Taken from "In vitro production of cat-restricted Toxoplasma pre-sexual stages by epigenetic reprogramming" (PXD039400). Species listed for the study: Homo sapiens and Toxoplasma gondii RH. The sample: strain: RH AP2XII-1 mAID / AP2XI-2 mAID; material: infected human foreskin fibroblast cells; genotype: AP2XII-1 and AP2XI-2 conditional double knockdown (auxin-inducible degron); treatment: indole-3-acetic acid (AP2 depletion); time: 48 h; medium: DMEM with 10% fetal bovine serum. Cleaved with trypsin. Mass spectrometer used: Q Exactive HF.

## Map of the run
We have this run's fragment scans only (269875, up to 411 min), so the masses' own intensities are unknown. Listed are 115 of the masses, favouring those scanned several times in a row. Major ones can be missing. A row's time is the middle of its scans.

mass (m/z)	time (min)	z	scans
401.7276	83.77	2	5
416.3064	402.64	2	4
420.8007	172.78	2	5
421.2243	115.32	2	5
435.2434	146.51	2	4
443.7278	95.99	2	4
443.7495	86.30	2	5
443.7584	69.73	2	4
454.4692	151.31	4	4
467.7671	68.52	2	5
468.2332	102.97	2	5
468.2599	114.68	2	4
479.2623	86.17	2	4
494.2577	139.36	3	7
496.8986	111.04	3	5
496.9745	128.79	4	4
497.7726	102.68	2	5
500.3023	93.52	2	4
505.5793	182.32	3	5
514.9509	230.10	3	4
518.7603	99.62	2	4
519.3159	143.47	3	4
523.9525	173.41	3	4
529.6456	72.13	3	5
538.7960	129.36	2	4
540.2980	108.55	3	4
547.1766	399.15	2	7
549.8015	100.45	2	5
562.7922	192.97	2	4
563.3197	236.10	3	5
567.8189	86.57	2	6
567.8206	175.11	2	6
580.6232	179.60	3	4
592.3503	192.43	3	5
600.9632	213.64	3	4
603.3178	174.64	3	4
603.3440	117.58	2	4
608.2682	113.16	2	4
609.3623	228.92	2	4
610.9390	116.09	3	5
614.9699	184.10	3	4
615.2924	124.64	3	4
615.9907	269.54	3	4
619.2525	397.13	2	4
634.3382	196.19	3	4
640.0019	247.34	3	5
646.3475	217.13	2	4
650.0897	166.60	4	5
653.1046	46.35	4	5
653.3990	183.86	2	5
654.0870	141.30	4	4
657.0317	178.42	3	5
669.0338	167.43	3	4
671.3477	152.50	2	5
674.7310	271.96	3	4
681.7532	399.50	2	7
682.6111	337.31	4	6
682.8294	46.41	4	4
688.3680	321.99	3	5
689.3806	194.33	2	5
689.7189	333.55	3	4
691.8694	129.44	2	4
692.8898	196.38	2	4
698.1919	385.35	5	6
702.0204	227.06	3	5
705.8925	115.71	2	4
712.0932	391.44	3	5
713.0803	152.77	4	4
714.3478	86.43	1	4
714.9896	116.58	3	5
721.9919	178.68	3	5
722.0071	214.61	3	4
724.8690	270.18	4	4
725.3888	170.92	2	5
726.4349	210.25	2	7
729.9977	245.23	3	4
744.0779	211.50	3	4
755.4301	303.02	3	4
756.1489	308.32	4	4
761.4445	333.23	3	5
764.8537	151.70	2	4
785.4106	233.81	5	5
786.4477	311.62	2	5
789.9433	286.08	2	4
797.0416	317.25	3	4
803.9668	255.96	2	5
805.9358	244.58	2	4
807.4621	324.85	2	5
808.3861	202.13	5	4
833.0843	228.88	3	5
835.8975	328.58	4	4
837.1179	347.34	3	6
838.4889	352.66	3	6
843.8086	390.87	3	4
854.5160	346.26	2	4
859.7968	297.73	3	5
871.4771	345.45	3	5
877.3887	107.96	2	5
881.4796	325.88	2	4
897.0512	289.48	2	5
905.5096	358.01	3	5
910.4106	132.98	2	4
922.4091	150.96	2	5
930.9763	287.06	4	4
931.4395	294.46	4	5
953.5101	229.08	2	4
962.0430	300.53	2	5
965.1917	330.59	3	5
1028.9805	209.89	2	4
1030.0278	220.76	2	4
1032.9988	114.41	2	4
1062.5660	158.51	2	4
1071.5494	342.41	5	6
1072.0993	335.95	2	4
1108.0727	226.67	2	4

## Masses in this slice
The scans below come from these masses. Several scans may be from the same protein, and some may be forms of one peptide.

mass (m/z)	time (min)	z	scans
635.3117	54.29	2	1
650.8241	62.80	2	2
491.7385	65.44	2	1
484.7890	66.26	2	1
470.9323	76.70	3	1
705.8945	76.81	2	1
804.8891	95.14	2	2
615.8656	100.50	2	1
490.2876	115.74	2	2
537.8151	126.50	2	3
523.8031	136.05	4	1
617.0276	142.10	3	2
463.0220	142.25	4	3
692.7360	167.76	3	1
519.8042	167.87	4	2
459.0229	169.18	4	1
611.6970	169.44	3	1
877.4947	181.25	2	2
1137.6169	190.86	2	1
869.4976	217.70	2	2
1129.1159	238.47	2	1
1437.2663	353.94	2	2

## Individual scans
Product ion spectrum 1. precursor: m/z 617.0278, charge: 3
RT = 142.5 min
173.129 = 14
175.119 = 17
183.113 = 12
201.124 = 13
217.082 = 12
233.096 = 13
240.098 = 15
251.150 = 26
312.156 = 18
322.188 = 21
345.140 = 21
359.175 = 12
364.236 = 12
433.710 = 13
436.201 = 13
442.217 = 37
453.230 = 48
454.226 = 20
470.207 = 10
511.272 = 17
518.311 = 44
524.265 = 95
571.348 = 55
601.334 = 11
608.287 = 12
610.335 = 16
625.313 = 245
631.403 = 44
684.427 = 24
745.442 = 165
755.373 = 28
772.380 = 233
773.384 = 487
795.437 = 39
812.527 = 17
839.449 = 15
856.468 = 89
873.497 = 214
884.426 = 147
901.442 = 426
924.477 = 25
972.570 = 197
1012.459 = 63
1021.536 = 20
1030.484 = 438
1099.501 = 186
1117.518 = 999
Peak annotations:
y3++: 173.129
b2: 251.150
b3: 364.236
y5: 571.348
b5: 610.335
y6: 684.427
y7: 812.527
Likeliest peptide: LHLVM[+15.9949]INAEKLPEVVK
Confidence: 0.90
From: Putative thioredoxin (TGRH88_021220, A0A7J6KHC8, Toxoplasma gondii)

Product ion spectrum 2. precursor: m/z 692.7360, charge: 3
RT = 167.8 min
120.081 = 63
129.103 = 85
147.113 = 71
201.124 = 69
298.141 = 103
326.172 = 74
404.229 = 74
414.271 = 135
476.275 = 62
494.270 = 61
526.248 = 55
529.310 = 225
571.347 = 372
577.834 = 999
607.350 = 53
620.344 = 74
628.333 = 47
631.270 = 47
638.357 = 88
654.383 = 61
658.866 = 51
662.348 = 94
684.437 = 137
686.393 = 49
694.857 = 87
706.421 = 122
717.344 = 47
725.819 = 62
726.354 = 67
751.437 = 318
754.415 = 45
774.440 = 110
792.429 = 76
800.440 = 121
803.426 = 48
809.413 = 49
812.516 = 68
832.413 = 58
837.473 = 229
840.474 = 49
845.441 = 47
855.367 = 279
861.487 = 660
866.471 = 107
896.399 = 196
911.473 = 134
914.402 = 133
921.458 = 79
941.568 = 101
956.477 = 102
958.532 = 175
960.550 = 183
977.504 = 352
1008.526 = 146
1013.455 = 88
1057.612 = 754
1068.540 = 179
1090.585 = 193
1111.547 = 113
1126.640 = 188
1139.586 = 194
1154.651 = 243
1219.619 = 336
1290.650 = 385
Relative to scan 1, the neutral mass is about 227.12 Da heavier. The peaks in common include scan 1's y5, y6 and y7. Moved by the same mass: that scan's b5 to 837.473 (b7 here).
Peak annotations:
y1-H2O: 129.103
y1: 147.113
b4: 494.270
y5: 571.347
b5: 607.350
y6: 684.437
b6: 706.421
y7: 812.516
b7: 837.473
b15++: 866.471
y8: 941.568
y10: 1126.640
Likeliest peptide: DKLHLVMINAEKLPEVVK
Confidence: 0.90
From: Putative thioredoxin (TGRH88_021220, A0A7J6KHC8, Toxoplasma gondii)
Apparently also in the isolation window: DLPPVSGSIIWAK (2+, m/z 691.89): b3 326.172, y3 404.229, y9 960.550, y11 1154.651

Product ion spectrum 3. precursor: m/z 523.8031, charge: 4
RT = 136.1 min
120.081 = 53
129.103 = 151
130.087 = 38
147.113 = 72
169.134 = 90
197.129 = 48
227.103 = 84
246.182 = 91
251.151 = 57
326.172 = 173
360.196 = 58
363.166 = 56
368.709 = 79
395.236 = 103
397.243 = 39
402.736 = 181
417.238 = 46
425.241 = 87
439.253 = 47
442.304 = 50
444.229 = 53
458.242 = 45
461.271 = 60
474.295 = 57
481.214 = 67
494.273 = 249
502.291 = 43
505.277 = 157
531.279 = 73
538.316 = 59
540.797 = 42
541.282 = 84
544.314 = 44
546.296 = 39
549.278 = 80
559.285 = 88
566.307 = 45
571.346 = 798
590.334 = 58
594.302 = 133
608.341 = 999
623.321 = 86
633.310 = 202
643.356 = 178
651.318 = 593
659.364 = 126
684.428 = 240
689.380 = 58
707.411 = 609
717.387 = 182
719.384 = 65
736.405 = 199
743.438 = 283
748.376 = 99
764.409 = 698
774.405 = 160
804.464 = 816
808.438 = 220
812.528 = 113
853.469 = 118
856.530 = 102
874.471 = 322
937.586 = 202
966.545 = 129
Relative to scan 2, this peptide measures about 16.00 Da heavier. The peaks in common include scan 2's b4, y1, y5, y6 and y7. Shifted by that mass, divided by the ion's charge: that scan's b7 to 853.469, b15++ to 874.471.
Peak annotations:
y1-H2O: 129.103
y1-NH3: 130.087
y1: 147.113
b2-NH3: 227.103
y2: 246.182
int PEV: 326.172
int LVM[+15.9949]: 360.196
int PEVV: 425.241
int LPEV: 439.253
y4: 474.295
b4: 494.273
b9++: 540.797
y5: 571.346
b5-NH3: 590.334
y6: 684.428
y7: 812.528
b7: 853.469
b15++: 874.471
b8: 966.545
Likeliest peptide: DKLHLVM[+15.9949]INAEKLPEVVK
Confidence: 0.99
From: Putative thioredoxin (TGRH88_021220, A0A7J6KHC8, Toxoplasma gondii)
Apparently also in the isolation window: GGQTHLGLPVFNTVK (3+, m/z 523.29): y4 461.271, b5 481.214, b6 594.302, y5 608.341, b7 651.318, y6 707.411, b8 764.409, y7 804.464

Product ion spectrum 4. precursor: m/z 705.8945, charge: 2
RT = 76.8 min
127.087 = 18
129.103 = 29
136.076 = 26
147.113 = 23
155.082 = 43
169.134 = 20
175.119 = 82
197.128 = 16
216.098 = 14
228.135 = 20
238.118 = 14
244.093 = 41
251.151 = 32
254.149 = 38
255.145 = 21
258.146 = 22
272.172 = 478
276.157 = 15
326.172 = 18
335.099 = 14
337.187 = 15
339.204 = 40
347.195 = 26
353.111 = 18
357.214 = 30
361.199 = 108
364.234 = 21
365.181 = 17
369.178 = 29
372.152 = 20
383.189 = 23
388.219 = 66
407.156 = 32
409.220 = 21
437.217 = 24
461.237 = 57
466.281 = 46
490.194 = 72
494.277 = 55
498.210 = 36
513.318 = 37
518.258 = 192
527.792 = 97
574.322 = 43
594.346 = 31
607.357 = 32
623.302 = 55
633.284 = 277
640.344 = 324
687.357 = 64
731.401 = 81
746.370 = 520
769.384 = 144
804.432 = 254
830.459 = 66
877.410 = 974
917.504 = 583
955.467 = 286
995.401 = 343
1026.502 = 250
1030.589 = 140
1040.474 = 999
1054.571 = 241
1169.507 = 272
Compared with scan 2, this peptide measures about 665.41 Da lighter. The peaks in common include scan 2's b4, b5 and y1. Shifted by that mass: that scan's y8 to 276.157 (y2 here), y10 to 461.237 (y4 here).
Peak annotations:
y1-H2O: 129.103
y1: 147.113
y2-H2O: 258.146
y2: 276.157
b3-H2O: 339.204
y3: 347.195
b3: 357.214
y4: 461.237
a4: 466.281
b4: 494.277
y9++: 527.792
y5: 574.322
b5: 607.357
y6-H2O: 687.357
y7: 804.432
y8: 917.504
y9: 1054.571
Likeliest peptide: DKLHLVMINAEK
Confidence: 0.99
From: Putative thioredoxin (TGRH88_021220, A0A7J6KHC8, Toxoplasma gondii)
Apparently also in the isolation window: GPVEAWEPGVDPR (2+, m/z 704.85): b2 155.082, y1 175.119, b3 254.149, y2 272.172, y6 640.344, y7 769.384, y8 955.467, y9 1026.502

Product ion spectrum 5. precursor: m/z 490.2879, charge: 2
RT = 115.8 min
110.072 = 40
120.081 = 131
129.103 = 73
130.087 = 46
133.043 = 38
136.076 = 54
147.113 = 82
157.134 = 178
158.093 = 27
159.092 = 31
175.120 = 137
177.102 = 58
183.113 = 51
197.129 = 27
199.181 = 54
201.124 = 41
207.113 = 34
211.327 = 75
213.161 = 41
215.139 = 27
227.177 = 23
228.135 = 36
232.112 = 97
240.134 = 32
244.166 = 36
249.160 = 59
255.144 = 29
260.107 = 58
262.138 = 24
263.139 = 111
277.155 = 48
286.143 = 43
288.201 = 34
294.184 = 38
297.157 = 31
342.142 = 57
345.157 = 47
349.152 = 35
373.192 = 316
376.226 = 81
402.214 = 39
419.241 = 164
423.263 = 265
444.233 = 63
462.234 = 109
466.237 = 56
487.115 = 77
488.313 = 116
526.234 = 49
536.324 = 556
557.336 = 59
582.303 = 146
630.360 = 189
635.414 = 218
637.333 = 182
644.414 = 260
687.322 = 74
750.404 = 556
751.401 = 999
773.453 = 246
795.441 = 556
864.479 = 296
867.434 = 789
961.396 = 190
Peak annotations:
y1-H2O: 129.103
y1-NH3: 130.087
immonium C(cam): 133.043
immonium Y: 136.076
y1: 147.113
a2: 157.134
b3: 345.157
y3: 423.263
b4: 444.233
y5: 635.414
y6: 795.441
Likeliest peptide: ALC[+57.0215]VIYLK
Confidence: 0.98
From: Putative thioredoxin (TGRH88_021220, A0A7J6KHC8, Toxoplasma gondii)

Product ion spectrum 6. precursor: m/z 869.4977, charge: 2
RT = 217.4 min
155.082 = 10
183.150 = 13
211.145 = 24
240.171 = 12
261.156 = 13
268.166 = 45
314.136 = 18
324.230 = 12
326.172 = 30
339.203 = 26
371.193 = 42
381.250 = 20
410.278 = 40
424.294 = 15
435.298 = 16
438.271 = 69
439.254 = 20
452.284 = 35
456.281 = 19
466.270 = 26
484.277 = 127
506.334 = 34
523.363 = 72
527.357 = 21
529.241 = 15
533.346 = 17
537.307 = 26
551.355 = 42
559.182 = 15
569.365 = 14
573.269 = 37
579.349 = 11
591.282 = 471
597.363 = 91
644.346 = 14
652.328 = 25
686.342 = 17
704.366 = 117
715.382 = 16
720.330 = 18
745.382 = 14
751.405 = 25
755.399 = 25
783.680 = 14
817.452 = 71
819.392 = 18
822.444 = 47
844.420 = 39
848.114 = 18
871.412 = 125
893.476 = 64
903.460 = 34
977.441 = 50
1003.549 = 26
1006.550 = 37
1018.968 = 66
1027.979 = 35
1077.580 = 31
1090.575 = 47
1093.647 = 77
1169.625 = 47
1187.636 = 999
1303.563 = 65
Peak annotations:
int GP: 155.082
int PL-CO: 183.150
int PL: 211.145
int GPL: 268.166
int PTD: 314.136
int PLI: 324.230
int PSSV: 371.193
int GPLI: 381.250
a5: 410.278
b5: 438.271
int PSSVI: 484.277
a6: 523.363
b6-H2O: 533.346
b6: 551.355
y5-H2O: 573.269
y5: 591.282
int PSSVII: 597.363
y6: 704.366
y7: 817.452
y9: 1003.549
y10: 1090.575
y11-H2O: 1169.625
y11: 1187.636
Likeliest peptide: AVGPLIPSSVIIPTDMK
Confidence: 0.90
From: Putative thioredoxin (TGRH88_021220, A0A7J6KHC8, Toxoplasma gondii)

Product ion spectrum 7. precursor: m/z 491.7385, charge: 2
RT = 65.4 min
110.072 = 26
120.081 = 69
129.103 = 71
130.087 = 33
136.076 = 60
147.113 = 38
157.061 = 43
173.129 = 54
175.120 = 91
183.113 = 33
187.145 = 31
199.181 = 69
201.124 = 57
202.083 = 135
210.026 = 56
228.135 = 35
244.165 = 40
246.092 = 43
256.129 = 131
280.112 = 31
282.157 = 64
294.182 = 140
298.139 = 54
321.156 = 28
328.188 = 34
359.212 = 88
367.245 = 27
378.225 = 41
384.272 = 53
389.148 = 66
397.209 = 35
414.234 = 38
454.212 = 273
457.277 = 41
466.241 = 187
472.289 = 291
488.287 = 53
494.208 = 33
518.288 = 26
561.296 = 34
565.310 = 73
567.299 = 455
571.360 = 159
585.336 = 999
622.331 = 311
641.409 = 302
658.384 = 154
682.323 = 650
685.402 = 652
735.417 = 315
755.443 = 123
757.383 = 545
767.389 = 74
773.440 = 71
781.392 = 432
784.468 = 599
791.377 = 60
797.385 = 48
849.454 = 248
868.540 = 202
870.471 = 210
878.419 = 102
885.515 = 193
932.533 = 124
Peak annotations:
immonium F: 120.081
y1-H2O: 129.103
y1-NH3: 130.087
y1: 147.113
b2: 202.083
y2: 294.182
int VDL: 328.188
int DLC[+57.0215]: 389.148
y3: 454.212
y4: 567.299
y5: 682.323
y6: 781.392
Likeliest peptide: SNVDLC[+57.0215]FK
Confidence: 0.99
From: Putative thioredoxin (TGRH88_021220, A0A7J6KHC8, Toxoplasma gondii)

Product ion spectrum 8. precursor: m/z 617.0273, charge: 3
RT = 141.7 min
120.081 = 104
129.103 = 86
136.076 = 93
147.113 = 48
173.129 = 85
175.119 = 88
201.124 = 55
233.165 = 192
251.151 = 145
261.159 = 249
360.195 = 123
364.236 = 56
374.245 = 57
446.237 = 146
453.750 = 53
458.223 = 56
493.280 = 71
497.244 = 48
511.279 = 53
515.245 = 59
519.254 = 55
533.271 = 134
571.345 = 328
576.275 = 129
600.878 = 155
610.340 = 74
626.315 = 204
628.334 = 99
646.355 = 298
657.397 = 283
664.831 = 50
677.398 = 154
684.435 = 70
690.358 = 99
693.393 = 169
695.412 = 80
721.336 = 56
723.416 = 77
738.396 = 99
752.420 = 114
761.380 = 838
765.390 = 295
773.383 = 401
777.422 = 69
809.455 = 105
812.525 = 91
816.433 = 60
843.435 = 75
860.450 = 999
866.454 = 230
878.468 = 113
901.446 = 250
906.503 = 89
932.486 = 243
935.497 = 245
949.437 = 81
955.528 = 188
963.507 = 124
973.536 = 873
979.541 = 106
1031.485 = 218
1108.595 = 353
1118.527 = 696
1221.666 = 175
Same precursor as scan 1. Recurring here: that scan's b2, b3, b5, y3++, y5, y6 and y7.
Peak annotations:
y1-H2O: 129.103
y1: 147.113
y3++: 173.129
b2: 251.151
b3: 364.236
y5: 571.345
b5: 610.340
y6: 684.435
y7: 812.525
Likeliest peptide: LHLVM[+15.9949]INAEKLPEVVK
Confidence: 0.90
From: Putative thioredoxin (TGRH88_021220, A0A7J6KHC8, Toxoplasma gondii)
Apparently also in the isolation window: TVNALEIELQAQHNLR (3+, m/z 617.00): y1 175.119, b2 201.124, b6 628.334, y8 979.541, y9 1108.595, y10 1221.666

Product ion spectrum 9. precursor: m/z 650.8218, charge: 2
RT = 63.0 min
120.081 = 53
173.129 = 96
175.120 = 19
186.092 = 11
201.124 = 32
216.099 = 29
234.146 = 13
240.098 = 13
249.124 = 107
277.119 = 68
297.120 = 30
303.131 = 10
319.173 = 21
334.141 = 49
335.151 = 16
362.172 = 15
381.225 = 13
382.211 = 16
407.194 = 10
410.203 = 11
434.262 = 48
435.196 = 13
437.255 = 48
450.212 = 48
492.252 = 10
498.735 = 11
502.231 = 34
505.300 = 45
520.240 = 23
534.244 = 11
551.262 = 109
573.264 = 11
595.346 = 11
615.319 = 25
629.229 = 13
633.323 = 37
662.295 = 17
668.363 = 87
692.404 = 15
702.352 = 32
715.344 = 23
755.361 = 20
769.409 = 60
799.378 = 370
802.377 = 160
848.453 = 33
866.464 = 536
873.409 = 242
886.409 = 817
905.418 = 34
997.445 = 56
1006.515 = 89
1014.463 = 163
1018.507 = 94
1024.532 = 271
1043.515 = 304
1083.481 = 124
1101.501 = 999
Peak annotations:
immonium F: 120.081
y2: 234.146
a2: 249.124
b2: 277.119
b3: 334.141
int PTY: 362.172
y4: 434.262
y5: 505.300
int PTYAS: 520.240
int PTYASL: 633.323
y6: 668.363
y7: 769.409
y8-H2O: 848.453
y8: 866.464
y10-H2O: 1006.515
y10: 1024.532
Likeliest peptide: FEGTPTYASLSK
Confidence: 0.90
From: Putative thioredoxin (TGRH88_021220, A0A7J6KHC8, Toxoplasma gondii)
Apparently also in the isolation window: QQGLASYDYVR (2+, m/z 650.32): y1 175.120, y3 437.255, y5 715.344, y6 802.377, y7 873.409, y9 1043.515

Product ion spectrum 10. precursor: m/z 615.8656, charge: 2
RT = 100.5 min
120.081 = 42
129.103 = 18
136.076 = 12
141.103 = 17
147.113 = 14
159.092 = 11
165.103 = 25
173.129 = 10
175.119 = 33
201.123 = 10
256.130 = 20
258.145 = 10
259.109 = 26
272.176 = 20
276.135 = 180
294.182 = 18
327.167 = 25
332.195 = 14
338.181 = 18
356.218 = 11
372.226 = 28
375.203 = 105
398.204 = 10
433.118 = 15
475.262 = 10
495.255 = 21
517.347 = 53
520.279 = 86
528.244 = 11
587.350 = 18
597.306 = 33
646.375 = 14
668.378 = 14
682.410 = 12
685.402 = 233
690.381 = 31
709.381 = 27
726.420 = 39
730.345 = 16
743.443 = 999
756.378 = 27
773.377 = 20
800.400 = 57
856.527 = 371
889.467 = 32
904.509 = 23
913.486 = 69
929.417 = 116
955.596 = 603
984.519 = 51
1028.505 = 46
Peak annotations:
immonium F: 120.081
y1: 175.119
b2-NH3: 259.109
b2: 276.135
y6++: 372.226
b3: 375.203
y4: 517.347
y6-NH3: 726.420
y6: 743.443
y7: 856.527
y8: 955.596
Likeliest peptide: FQVIPELTKR
Confidence: 0.99
From: Putative thioredoxin (TGRH88_021220, A0A7J6KHC8, Toxoplasma gondii)

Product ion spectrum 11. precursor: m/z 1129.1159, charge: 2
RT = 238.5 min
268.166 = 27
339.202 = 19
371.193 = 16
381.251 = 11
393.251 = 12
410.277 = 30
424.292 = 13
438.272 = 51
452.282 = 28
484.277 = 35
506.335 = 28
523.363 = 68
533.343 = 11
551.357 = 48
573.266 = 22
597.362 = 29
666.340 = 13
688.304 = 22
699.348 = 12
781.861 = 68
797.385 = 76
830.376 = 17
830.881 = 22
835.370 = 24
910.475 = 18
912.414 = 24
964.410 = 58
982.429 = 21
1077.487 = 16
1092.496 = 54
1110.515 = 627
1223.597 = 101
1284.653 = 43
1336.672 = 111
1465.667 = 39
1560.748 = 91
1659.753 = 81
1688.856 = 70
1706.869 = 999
Against scan 6, the neutral mass is about 519.24 Da heavier. Recurring here: that scan's b5 and b6. Shifted by that mass: that scan's y5 to 1110.515 (y9 here), y6 to 1223.597 (y10 here), y7 to 1336.672 (y11 here), y11 to 1706.869 (y15 here).
Peak annotations:
int GPL: 268.166
int PSSV: 371.193
int GPLI: 381.251
a5: 410.277
b5: 438.272
int PSSVI: 484.277
a6: 523.363
b6-H2O: 533.343
b6: 551.357
int PTDMK: 573.266
int PSSVII: 597.362
y5: 666.340
y6: 797.385
y16++: 910.475
y7: 912.414
y9-H2O: 1092.496
y9: 1110.515
y10: 1223.597
y11: 1336.672
y15-H2O: 1688.856
y15: 1706.869
Likeliest peptide: AVGPLIPSSVIIPTDMKDFEK
Confidence: 0.90
From: Putative thioredoxin (TGRH88_021220, A0A7J6KHC8, Toxoplasma gondii)

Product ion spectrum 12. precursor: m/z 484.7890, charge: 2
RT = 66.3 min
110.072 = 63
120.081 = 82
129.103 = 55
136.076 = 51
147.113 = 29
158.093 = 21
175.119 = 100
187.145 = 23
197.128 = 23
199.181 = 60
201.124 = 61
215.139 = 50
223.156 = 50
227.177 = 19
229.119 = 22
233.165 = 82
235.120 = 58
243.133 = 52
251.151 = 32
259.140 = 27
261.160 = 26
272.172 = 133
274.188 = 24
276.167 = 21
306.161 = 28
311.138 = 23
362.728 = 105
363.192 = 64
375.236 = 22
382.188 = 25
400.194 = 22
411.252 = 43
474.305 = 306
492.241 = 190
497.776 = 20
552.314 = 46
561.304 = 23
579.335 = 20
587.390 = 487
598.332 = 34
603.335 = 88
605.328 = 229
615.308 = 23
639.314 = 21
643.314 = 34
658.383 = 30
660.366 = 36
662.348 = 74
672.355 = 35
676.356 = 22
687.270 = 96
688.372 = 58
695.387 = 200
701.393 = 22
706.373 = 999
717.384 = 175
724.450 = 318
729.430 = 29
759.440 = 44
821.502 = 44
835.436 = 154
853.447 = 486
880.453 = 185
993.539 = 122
Peak annotations:
immonium H: 110.072
immonium F: 120.081
y1-NH3: 158.093
y1: 175.119
y2-NH3: 259.140
y2: 276.167
y6++: 362.728
y3: 375.236
b3: 382.188
y7++: 411.252
y4: 474.305
y5: 587.390
y6: 724.450
y7: 821.502
Likeliest peptide: FPHIVVTR
Confidence: 0.99
From: Putative thioredoxin (TGRH88_021220, A0A7J6KHC8, Toxoplasma gondii)
Apparently also in the isolation window: IFTIESTR (2+, m/z 483.77): b2 261.160, y4 492.241, y5 605.328, y6 706.373, y7 853.447

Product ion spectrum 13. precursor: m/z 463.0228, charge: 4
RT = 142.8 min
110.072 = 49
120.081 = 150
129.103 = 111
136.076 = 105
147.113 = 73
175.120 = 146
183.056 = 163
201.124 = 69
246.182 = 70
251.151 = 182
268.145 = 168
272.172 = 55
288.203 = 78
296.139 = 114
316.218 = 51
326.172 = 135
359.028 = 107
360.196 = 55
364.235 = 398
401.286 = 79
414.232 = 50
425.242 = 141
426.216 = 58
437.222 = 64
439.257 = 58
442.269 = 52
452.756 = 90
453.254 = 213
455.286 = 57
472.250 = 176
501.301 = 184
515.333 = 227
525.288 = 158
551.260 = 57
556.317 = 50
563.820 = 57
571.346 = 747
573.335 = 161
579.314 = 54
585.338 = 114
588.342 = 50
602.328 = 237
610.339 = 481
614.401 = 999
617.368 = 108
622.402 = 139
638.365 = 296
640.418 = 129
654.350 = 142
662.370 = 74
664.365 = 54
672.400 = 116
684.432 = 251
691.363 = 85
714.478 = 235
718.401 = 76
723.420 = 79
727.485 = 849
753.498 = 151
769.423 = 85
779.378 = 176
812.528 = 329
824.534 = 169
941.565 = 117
The same neutral mass as scan 1, in a different charge state and at about the same time. Recurring here: scan 1's b2, b3, b5, y5, y6 and y7.
Peak annotations:
immonium H: 110.072
y1-H2O: 129.103
y1: 147.113
y2: 246.182
b2: 251.151
int PEV: 326.172
int LVM[+15.9949]: 360.196
b3: 364.235
int PEVV: 425.242
int LPEV: 439.257
int AEKL: 442.269
y5: 571.346
b5: 610.339
y6: 684.432
b6: 723.420
y7: 812.528
y8: 941.565
Likeliest peptide: LHLVM[+15.9949]INAEKLPEVVK
Confidence: 0.99
From: Putative thioredoxin (TGRH88_021220, A0A7J6KHC8, Toxoplasma gondii)

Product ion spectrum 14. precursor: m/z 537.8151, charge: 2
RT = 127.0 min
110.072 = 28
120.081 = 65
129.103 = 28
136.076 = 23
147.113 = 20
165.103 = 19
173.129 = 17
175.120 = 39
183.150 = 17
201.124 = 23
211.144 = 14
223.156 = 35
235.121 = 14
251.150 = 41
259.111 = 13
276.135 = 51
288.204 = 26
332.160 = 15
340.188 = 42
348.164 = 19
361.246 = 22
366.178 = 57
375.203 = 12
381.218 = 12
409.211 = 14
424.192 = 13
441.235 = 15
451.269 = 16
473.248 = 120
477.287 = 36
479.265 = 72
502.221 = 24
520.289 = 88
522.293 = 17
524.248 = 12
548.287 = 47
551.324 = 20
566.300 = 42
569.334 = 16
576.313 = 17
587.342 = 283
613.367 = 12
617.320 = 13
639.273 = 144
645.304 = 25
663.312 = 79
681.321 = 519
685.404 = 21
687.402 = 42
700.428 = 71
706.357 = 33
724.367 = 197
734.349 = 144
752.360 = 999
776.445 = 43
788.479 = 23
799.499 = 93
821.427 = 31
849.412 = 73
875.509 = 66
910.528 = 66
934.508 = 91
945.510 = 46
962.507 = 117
Against scan 10, this peptide measures about 156.10 Da lighter. Recurring here: that scan's b2 and b3. Moved by the same mass: scan 10's y4 to 361.246 (y3 here), y6 to 587.342 (y5 here), y7 to 700.428 (y6 here), y8 to 799.499 (y7 here).
Peak annotations:
immonium F: 120.081
y1-H2O: 129.103
y1: 147.113
b2-NH3: 259.111
b2: 276.135
y3: 361.246
b3: 375.203
y5-H2O: 569.334
y5: 587.342
y6: 700.428
y7: 799.499
y8-NH3: 910.528
Likeliest peptide: FQVIPELTK
Confidence: 0.99
From: Putative thioredoxin (TGRH88_021220, A0A7J6KHC8, Toxoplasma gondii)

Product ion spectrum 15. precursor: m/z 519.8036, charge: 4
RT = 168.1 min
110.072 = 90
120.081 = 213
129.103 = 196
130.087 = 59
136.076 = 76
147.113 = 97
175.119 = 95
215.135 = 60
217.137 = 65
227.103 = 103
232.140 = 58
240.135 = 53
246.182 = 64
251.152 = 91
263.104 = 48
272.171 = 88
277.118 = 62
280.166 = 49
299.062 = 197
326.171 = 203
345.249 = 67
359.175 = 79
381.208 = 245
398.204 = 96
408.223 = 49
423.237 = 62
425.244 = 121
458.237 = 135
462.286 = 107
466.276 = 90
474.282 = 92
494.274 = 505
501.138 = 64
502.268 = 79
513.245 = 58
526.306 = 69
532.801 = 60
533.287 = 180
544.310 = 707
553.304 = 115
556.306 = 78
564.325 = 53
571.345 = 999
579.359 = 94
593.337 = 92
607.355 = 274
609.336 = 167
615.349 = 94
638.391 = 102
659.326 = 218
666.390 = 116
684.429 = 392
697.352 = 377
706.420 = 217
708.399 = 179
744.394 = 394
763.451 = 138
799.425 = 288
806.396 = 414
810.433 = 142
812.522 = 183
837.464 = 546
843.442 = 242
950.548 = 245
The same neutral mass as scan 2, in a different charge state and at about the same time. The peaks in common include that scan's b4, b5, b6, b7, y1, y5, y6 and y7.
Peak annotations:
immonium H: 110.072
y1-H2O: 129.103
y1-NH3: 130.087
y1: 147.113
b2-NH3: 227.103
y2: 246.182
int PEV: 326.171
y3: 345.249
int MIN: 359.175
y8-H2O++: 462.286
a4: 466.276
b4: 494.274
b9++: 532.801
y5: 571.345
a5: 579.359
b5: 607.355
y6: 684.429
b6: 706.420
y7: 812.522
b7: 837.464
b8: 950.548
Likeliest peptide: DKLHLVMINAEKLPEVVK
Confidence: 0.99
From: Putative thioredoxin (TGRH88_021220, A0A7J6KHC8, Toxoplasma gondii)

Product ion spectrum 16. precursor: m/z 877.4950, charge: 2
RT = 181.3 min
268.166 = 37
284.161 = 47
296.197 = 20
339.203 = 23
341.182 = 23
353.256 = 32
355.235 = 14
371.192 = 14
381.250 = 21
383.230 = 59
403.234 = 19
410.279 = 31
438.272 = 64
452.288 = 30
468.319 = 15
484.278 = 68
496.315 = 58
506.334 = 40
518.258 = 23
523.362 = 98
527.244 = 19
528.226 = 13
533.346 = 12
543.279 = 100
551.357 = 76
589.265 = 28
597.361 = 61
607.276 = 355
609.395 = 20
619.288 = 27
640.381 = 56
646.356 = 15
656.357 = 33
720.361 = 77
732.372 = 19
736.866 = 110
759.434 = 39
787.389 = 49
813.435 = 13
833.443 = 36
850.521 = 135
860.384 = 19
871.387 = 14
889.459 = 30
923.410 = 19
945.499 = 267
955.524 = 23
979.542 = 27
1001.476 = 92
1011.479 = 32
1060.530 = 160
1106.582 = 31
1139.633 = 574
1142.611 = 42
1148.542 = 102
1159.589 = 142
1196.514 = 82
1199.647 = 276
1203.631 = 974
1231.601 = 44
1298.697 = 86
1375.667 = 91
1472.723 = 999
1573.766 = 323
Compared with scan 6, the neutral mass is about 15.99 Da heavier. Recurring here: scan 6's b5 and b6. Shifted by that mass: scan 6's y5 to 607.276, y6 to 720.361, y7 to 833.443, y10 to 1106.582, y11 to 1203.631.
Peak annotations:
int GPL: 268.166
int PSSV: 371.192
int GPLI: 381.250
a5: 410.279
b5: 438.272
int PSSVI: 484.278
a6: 523.362
b6-H2O: 533.346
y5-CH4SO: 543.279
b6: 551.357
y5-H2O: 589.265
int PSSVII: 597.361
y5: 607.276
y6: 720.361
y7: 833.443
y10: 1106.582
y11-CH4SO: 1139.633
y11: 1203.631
y12-H2O: 1298.697
Likeliest peptide: AVGPLIPSSVIIPTDM[+15.9949]K
Confidence: 0.90
From: Putative thioredoxin (TGRH88_021220, A0A7J6KHC8, Toxoplasma gondii)
Apparently also in the isolation window: SPVVLLSNM[+15.9949]VTPSEVDGELKDEVR (3+, m/z 877.12): b3 284.161, b4 383.230, y3 403.234, b5 496.315, y4 518.258, b6 609.395, y5 646.356, y6 759.434, y8 945.499, y9 1060.530, y12 1375.667, y13 1472.723, y14 1573.766

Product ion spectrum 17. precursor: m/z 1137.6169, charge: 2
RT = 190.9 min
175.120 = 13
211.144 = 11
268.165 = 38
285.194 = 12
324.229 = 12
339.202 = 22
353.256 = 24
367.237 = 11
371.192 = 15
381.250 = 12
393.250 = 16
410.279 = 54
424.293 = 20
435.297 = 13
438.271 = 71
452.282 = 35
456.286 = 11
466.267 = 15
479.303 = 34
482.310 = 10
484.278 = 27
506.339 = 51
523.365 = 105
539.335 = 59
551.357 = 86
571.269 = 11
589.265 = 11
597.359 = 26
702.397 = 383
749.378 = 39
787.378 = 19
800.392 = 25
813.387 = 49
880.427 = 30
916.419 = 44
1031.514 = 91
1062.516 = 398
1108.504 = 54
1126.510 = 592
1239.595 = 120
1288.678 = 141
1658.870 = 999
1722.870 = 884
Peak annotations:
int GPL: 268.165
int PLI: 324.229
int VGPL: 367.237
int PSSV: 371.192
int GPLI: 381.250
a5: 410.279
b5: 438.271
int PSSVI: 484.278
a6: 523.365
b6: 551.357
int PTDM[+15.9949]K: 589.265
int PSSVII: 597.359
y6: 813.387
y9-CH4SO: 1062.516
y9-H2O: 1108.504
y9: 1126.510
y10: 1239.595
y11-CH4SO: 1288.678
y15-CH4SO: 1658.870
y15: 1722.870
Likeliest peptide: AVGPLIPSSVIIPTDM[+15.9949]KDFEK picked at isotope +1
Confidence: 0.85
From: Putative thioredoxin (TGRH88_021220, A0A7J6KHC8, Toxoplasma gondii)

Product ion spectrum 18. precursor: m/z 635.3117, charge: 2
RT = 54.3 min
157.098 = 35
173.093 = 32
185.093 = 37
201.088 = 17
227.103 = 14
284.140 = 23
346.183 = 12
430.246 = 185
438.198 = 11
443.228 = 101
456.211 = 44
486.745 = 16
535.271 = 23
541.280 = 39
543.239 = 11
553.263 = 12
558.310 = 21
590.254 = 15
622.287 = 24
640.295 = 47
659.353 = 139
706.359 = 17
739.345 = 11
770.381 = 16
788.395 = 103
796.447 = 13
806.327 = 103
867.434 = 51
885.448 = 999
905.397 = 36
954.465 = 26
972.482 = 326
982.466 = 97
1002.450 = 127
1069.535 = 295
Peak annotations:
int PS-CO: 157.098
a2: 173.093
int PS: 185.093
b2: 201.088
int EP: 227.103
int PW: 284.140
y3: 430.246
y7++: 443.228
int PETQ: 456.211
y8++: 486.745
y9++: 535.271
y4-NH3: 541.280
int PETQP: 553.263
y4: 558.310
int PSPETQ: 640.295
y5: 659.353
int PETQPW: 739.345
y6-H2O: 770.381
y6: 788.395
y7-H2O: 867.434
y7: 885.448
y8-H2O: 954.465
y8: 972.482
y9: 1069.535
Likeliest peptide: AEPSPETQPWK
Confidence: 0.99
From: Putative thioredoxin (TGRH88_021220, A0A7J6KHC8, Toxoplasma gondii)

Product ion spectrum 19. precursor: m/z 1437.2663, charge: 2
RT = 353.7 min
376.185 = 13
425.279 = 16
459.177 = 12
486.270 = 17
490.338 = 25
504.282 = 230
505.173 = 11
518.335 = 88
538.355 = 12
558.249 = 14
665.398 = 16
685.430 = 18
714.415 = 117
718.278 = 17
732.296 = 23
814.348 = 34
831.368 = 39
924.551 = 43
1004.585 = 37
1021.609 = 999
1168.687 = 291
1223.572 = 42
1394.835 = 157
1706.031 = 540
Peak annotations:
int PTIL: 425.279
y4-H2O: 486.270
y4: 504.282
int C[+57.0215]TDQ: 505.173
int PPLPL: 518.335
int PTILIF: 685.430
y6: 714.415
b6: 732.296
b7-NH3: 814.348
b7: 831.368
y8: 924.551
y9-NH3: 1004.585
y9: 1021.609
y10: 1168.687
y12: 1394.835
y15: 1706.031
Likeliest peptide: LC[+57.0215]TDQNVSSYPTILIFPPLPLPPYK
Confidence: 0.90
From: Putative thioredoxin (TGRH88_021220, A0A7J6KHC8, Toxoplasma gondii)

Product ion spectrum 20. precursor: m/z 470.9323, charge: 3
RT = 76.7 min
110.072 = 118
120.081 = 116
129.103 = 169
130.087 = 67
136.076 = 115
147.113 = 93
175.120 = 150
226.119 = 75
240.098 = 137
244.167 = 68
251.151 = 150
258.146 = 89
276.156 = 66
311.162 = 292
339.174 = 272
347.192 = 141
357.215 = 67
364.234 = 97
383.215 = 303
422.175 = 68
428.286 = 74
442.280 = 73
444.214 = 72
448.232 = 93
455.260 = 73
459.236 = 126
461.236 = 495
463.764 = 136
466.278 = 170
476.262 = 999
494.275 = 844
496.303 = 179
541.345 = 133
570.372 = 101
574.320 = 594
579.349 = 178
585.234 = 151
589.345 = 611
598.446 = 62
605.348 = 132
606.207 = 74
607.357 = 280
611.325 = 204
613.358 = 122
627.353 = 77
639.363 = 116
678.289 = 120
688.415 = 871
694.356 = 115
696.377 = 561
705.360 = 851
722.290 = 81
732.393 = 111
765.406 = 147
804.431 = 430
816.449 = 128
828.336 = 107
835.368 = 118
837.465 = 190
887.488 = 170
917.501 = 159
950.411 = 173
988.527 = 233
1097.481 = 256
Same neutral mass as scan 4, in a different charge state and at about the same time. The peaks in common include that scan's b4, b5, y1, y2, y3, y4, y5 and y7.
Peak annotations:
immonium H: 110.072
y1-H2O: 129.103
y1-NH3: 130.087
y1: 147.113
b2-H2O: 226.119
int LH: 251.151
y2-H2O: 258.146
y2: 276.156
y3: 347.192
b3: 357.215
int LHL: 364.234
y4-NH3: 444.214
y4: 461.236
a4: 466.278
b4-H2O: 476.262
b4: 494.275
y5: 574.320
b5-H2O: 589.345
b5: 607.357
b6-H2O: 688.415
y6: 705.360
y7: 804.431
b7: 837.465
Likeliest peptide: DKLHLVMINAEK
Confidence: 0.99
From: Putative thioredoxin (TGRH88_021220, A0A7J6KHC8, Toxoplasma gondii)

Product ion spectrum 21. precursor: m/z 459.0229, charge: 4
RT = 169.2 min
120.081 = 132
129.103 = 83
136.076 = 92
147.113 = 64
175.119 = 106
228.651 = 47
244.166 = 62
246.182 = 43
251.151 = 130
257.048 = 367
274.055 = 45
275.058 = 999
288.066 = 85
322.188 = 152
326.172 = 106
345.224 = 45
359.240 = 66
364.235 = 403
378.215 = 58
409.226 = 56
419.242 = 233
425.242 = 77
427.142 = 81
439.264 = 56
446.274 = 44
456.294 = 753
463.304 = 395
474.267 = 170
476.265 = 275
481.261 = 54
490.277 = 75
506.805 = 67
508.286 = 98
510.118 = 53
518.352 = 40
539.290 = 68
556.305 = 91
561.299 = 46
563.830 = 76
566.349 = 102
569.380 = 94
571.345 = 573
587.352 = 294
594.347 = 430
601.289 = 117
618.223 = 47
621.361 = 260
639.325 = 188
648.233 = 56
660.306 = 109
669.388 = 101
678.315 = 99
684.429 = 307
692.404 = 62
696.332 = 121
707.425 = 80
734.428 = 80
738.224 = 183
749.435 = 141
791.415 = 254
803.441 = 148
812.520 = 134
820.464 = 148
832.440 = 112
Relative to scan 8, this peptide measures about 16.00 Da lighter. Recurring here: scan 8's b2, b3, y1, y5, y6 and y7. Shifted by that mass: scan 8's b5 to 594.347.
Peak annotations:
y1-H2O: 129.103
y1: 147.113
y2: 246.182
b2: 251.151
int PEV: 326.172
b3: 364.235
int PEVV: 425.242
b4: 463.304
int HLVM: 481.261
y9++: 506.805
y10++: 563.830
a5: 566.349
y5: 571.345
b5: 594.347
y6: 684.429
b6: 707.425
y7: 812.520
Likeliest peptide: LHLVMINAEKLPEVVK
Confidence: 0.99
From: Putative thioredoxin (TGRH88_021220, A0A7J6KHC8, Toxoplasma gondii)

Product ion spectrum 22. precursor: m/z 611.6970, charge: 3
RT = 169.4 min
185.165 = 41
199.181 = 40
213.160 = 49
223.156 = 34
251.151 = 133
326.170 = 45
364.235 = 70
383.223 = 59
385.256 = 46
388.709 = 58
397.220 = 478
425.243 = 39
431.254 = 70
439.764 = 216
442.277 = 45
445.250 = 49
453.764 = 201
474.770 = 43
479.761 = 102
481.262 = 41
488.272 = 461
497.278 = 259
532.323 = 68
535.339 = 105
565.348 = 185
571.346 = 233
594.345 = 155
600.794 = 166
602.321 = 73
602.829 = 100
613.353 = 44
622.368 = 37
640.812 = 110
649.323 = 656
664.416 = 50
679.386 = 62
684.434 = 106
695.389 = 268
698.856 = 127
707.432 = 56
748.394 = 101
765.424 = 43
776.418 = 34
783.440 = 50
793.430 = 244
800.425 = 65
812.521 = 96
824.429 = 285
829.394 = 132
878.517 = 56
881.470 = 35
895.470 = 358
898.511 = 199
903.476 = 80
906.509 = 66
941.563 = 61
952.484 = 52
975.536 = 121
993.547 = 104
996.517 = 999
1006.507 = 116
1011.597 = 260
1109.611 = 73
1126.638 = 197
Same neutral mass as scan 21, at another charge and at about the same time. Recurring here: that scan's b2, b3, b5, b6, y5, y6 and y7.
Peak annotations:
a2: 223.156
b2: 251.151
b3: 364.235
y5: 571.346
b5: 594.345
y6: 684.434
b6: 707.432
y14-NH3++: 783.440
y7: 812.521
y8: 941.563
y10-NH3: 1109.611
y10: 1126.638
Likeliest peptide: LHLVMINAEKLPEVVK
Confidence: 0.90
From: Putative thioredoxin (TGRH88_021220, A0A7J6KHC8, Toxoplasma gondii)
Apparently also in the isolation window: LLTAEYFPLR (2+, m/z 611.85): y3 385.256, y4 532.323, y5 695.389, y6 824.429, y7 895.470, y8 996.517

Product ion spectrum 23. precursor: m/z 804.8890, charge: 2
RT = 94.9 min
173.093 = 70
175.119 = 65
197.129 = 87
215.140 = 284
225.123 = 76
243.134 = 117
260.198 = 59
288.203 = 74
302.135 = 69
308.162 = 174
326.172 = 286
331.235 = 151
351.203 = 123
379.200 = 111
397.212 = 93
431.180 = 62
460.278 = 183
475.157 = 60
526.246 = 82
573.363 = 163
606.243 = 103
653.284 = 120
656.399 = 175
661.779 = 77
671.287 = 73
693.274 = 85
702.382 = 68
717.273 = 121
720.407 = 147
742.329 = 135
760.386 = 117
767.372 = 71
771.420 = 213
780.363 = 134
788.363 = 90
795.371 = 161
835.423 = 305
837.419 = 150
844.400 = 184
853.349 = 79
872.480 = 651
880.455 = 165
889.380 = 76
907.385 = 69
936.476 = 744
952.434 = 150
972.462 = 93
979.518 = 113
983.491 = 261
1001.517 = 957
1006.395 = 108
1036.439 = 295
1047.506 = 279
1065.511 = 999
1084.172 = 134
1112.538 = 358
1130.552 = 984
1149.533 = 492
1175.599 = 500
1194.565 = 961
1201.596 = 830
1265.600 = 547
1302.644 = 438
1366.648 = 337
Peak annotations:
a2: 215.140
b2-H2O: 225.123
b2: 243.134
y2: 260.198
int TAE: 302.135
b3-H2O: 326.172
y3: 331.235
b4-H2O: 397.212
int TAEE: 431.180
y4: 460.278
b5-H2O: 526.246
y5: 573.363
y6-CH4SO: 656.399
y6-H2O: 702.382
y6: 720.407
y7: 835.423
y8-CH4SO: 872.480
b8: 889.380
y8: 936.476
y9-CH4SO: 1001.517
y9-H2O: 1047.506
y9: 1065.511
y10: 1194.565
y11-CH4SO: 1201.596
y11: 1265.600
y12-CH4SO: 1302.644
y12: 1366.648
Likeliest peptide: ELTAEETDM[+15.9949]LEALK
Confidence: 0.99
From: Putative thioredoxin (TGRH88_021220, A0A7J6KHC8, Toxoplasma gondii)

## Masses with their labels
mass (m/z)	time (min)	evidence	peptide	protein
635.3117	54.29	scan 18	AEPSPETQPWK	Putative thioredoxin (A0A7J6KHC8)
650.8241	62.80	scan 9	FEGTPTYASLSK	Putative thioredoxin (A0A7J6KHC8)
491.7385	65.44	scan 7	SNVDLC[+57.0215]FK	Putative thioredoxin (A0A7J6KHC8)
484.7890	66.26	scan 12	FPHIVVTR	Putative thioredoxin (A0A7J6KHC8)
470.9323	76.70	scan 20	DKLHLVMINAEK	Putative thioredoxin (A0A7J6KHC8)
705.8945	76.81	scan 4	DKLHLVMINAEK	Putative thioredoxin (A0A7J6KHC8)
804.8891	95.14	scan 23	ELTAEETDM[+15.9949]LEALK	Putative thioredoxin (A0A7J6KHC8)
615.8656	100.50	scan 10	FQVIPELTKR	Putative thioredoxin (A0A7J6KHC8)
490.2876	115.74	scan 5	ALC[+57.0215]VIYLK	Putative thioredoxin (A0A7J6KHC8)
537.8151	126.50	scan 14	FQVIPELTK	Putative thioredoxin (A0A7J6KHC8)
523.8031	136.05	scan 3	DKLHLVM[+15.9949]INAEKLPEVVK	Putative thioredoxin (A0A7J6KHC8)
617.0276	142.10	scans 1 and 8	LHLVM[+15.9949]INAEKLPEVVK	Putative thioredoxin (A0A7J6KHC8)
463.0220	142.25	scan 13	LHLVM[+15.9949]INAEKLPEVVK	Putative thioredoxin (A0A7J6KHC8)
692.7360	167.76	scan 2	DKLHLVMINAEKLPEVVK	Putative thioredoxin (A0A7J6KHC8)
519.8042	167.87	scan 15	DKLHLVMINAEKLPEVVK	Putative thioredoxin (A0A7J6KHC8)
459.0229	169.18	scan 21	LHLVMINAEKLPEVVK	Putative thioredoxin (A0A7J6KHC8)
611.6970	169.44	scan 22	LHLVMINAEKLPEVVK	Putative thioredoxin (A0A7J6KHC8)
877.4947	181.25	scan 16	AVGPLIPSSVIIPTDM[+15.9949]K	Putative thioredoxin (A0A7J6KHC8)
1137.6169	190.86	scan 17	AVGPLIPSSVIIPTDM[+15.9949]KDFEK picked at isotope +1	Putative thioredoxin (A0A7J6KHC8)
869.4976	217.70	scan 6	AVGPLIPSSVIIPTDMK	Putative thioredoxin (A0A7J6KHC8)
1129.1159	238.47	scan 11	AVGPLIPSSVIIPTDMKDFEK	Putative thioredoxin (A0A7J6KHC8)
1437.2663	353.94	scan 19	LC[+57.0215]TDQNVSSYPTILIFPPLPLPPYK	Putative thioredoxin (A0A7J6KHC8)

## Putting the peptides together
- Scans 1, 2, 3, 4, 5, 6, 7, 8, 9, 10, 11, 12, 13, 14, 15, 16, 17, 18, 19, 20, 21, 22 and 23: 14 peptides of Putative thioredoxin (TGRH88_021220, A0A7J6KHC8, Toxoplasma gondii). These scans cover residues 231-288, 321-338, 345-352, 393-421, 426-433 and 437-450 of its 555 residues.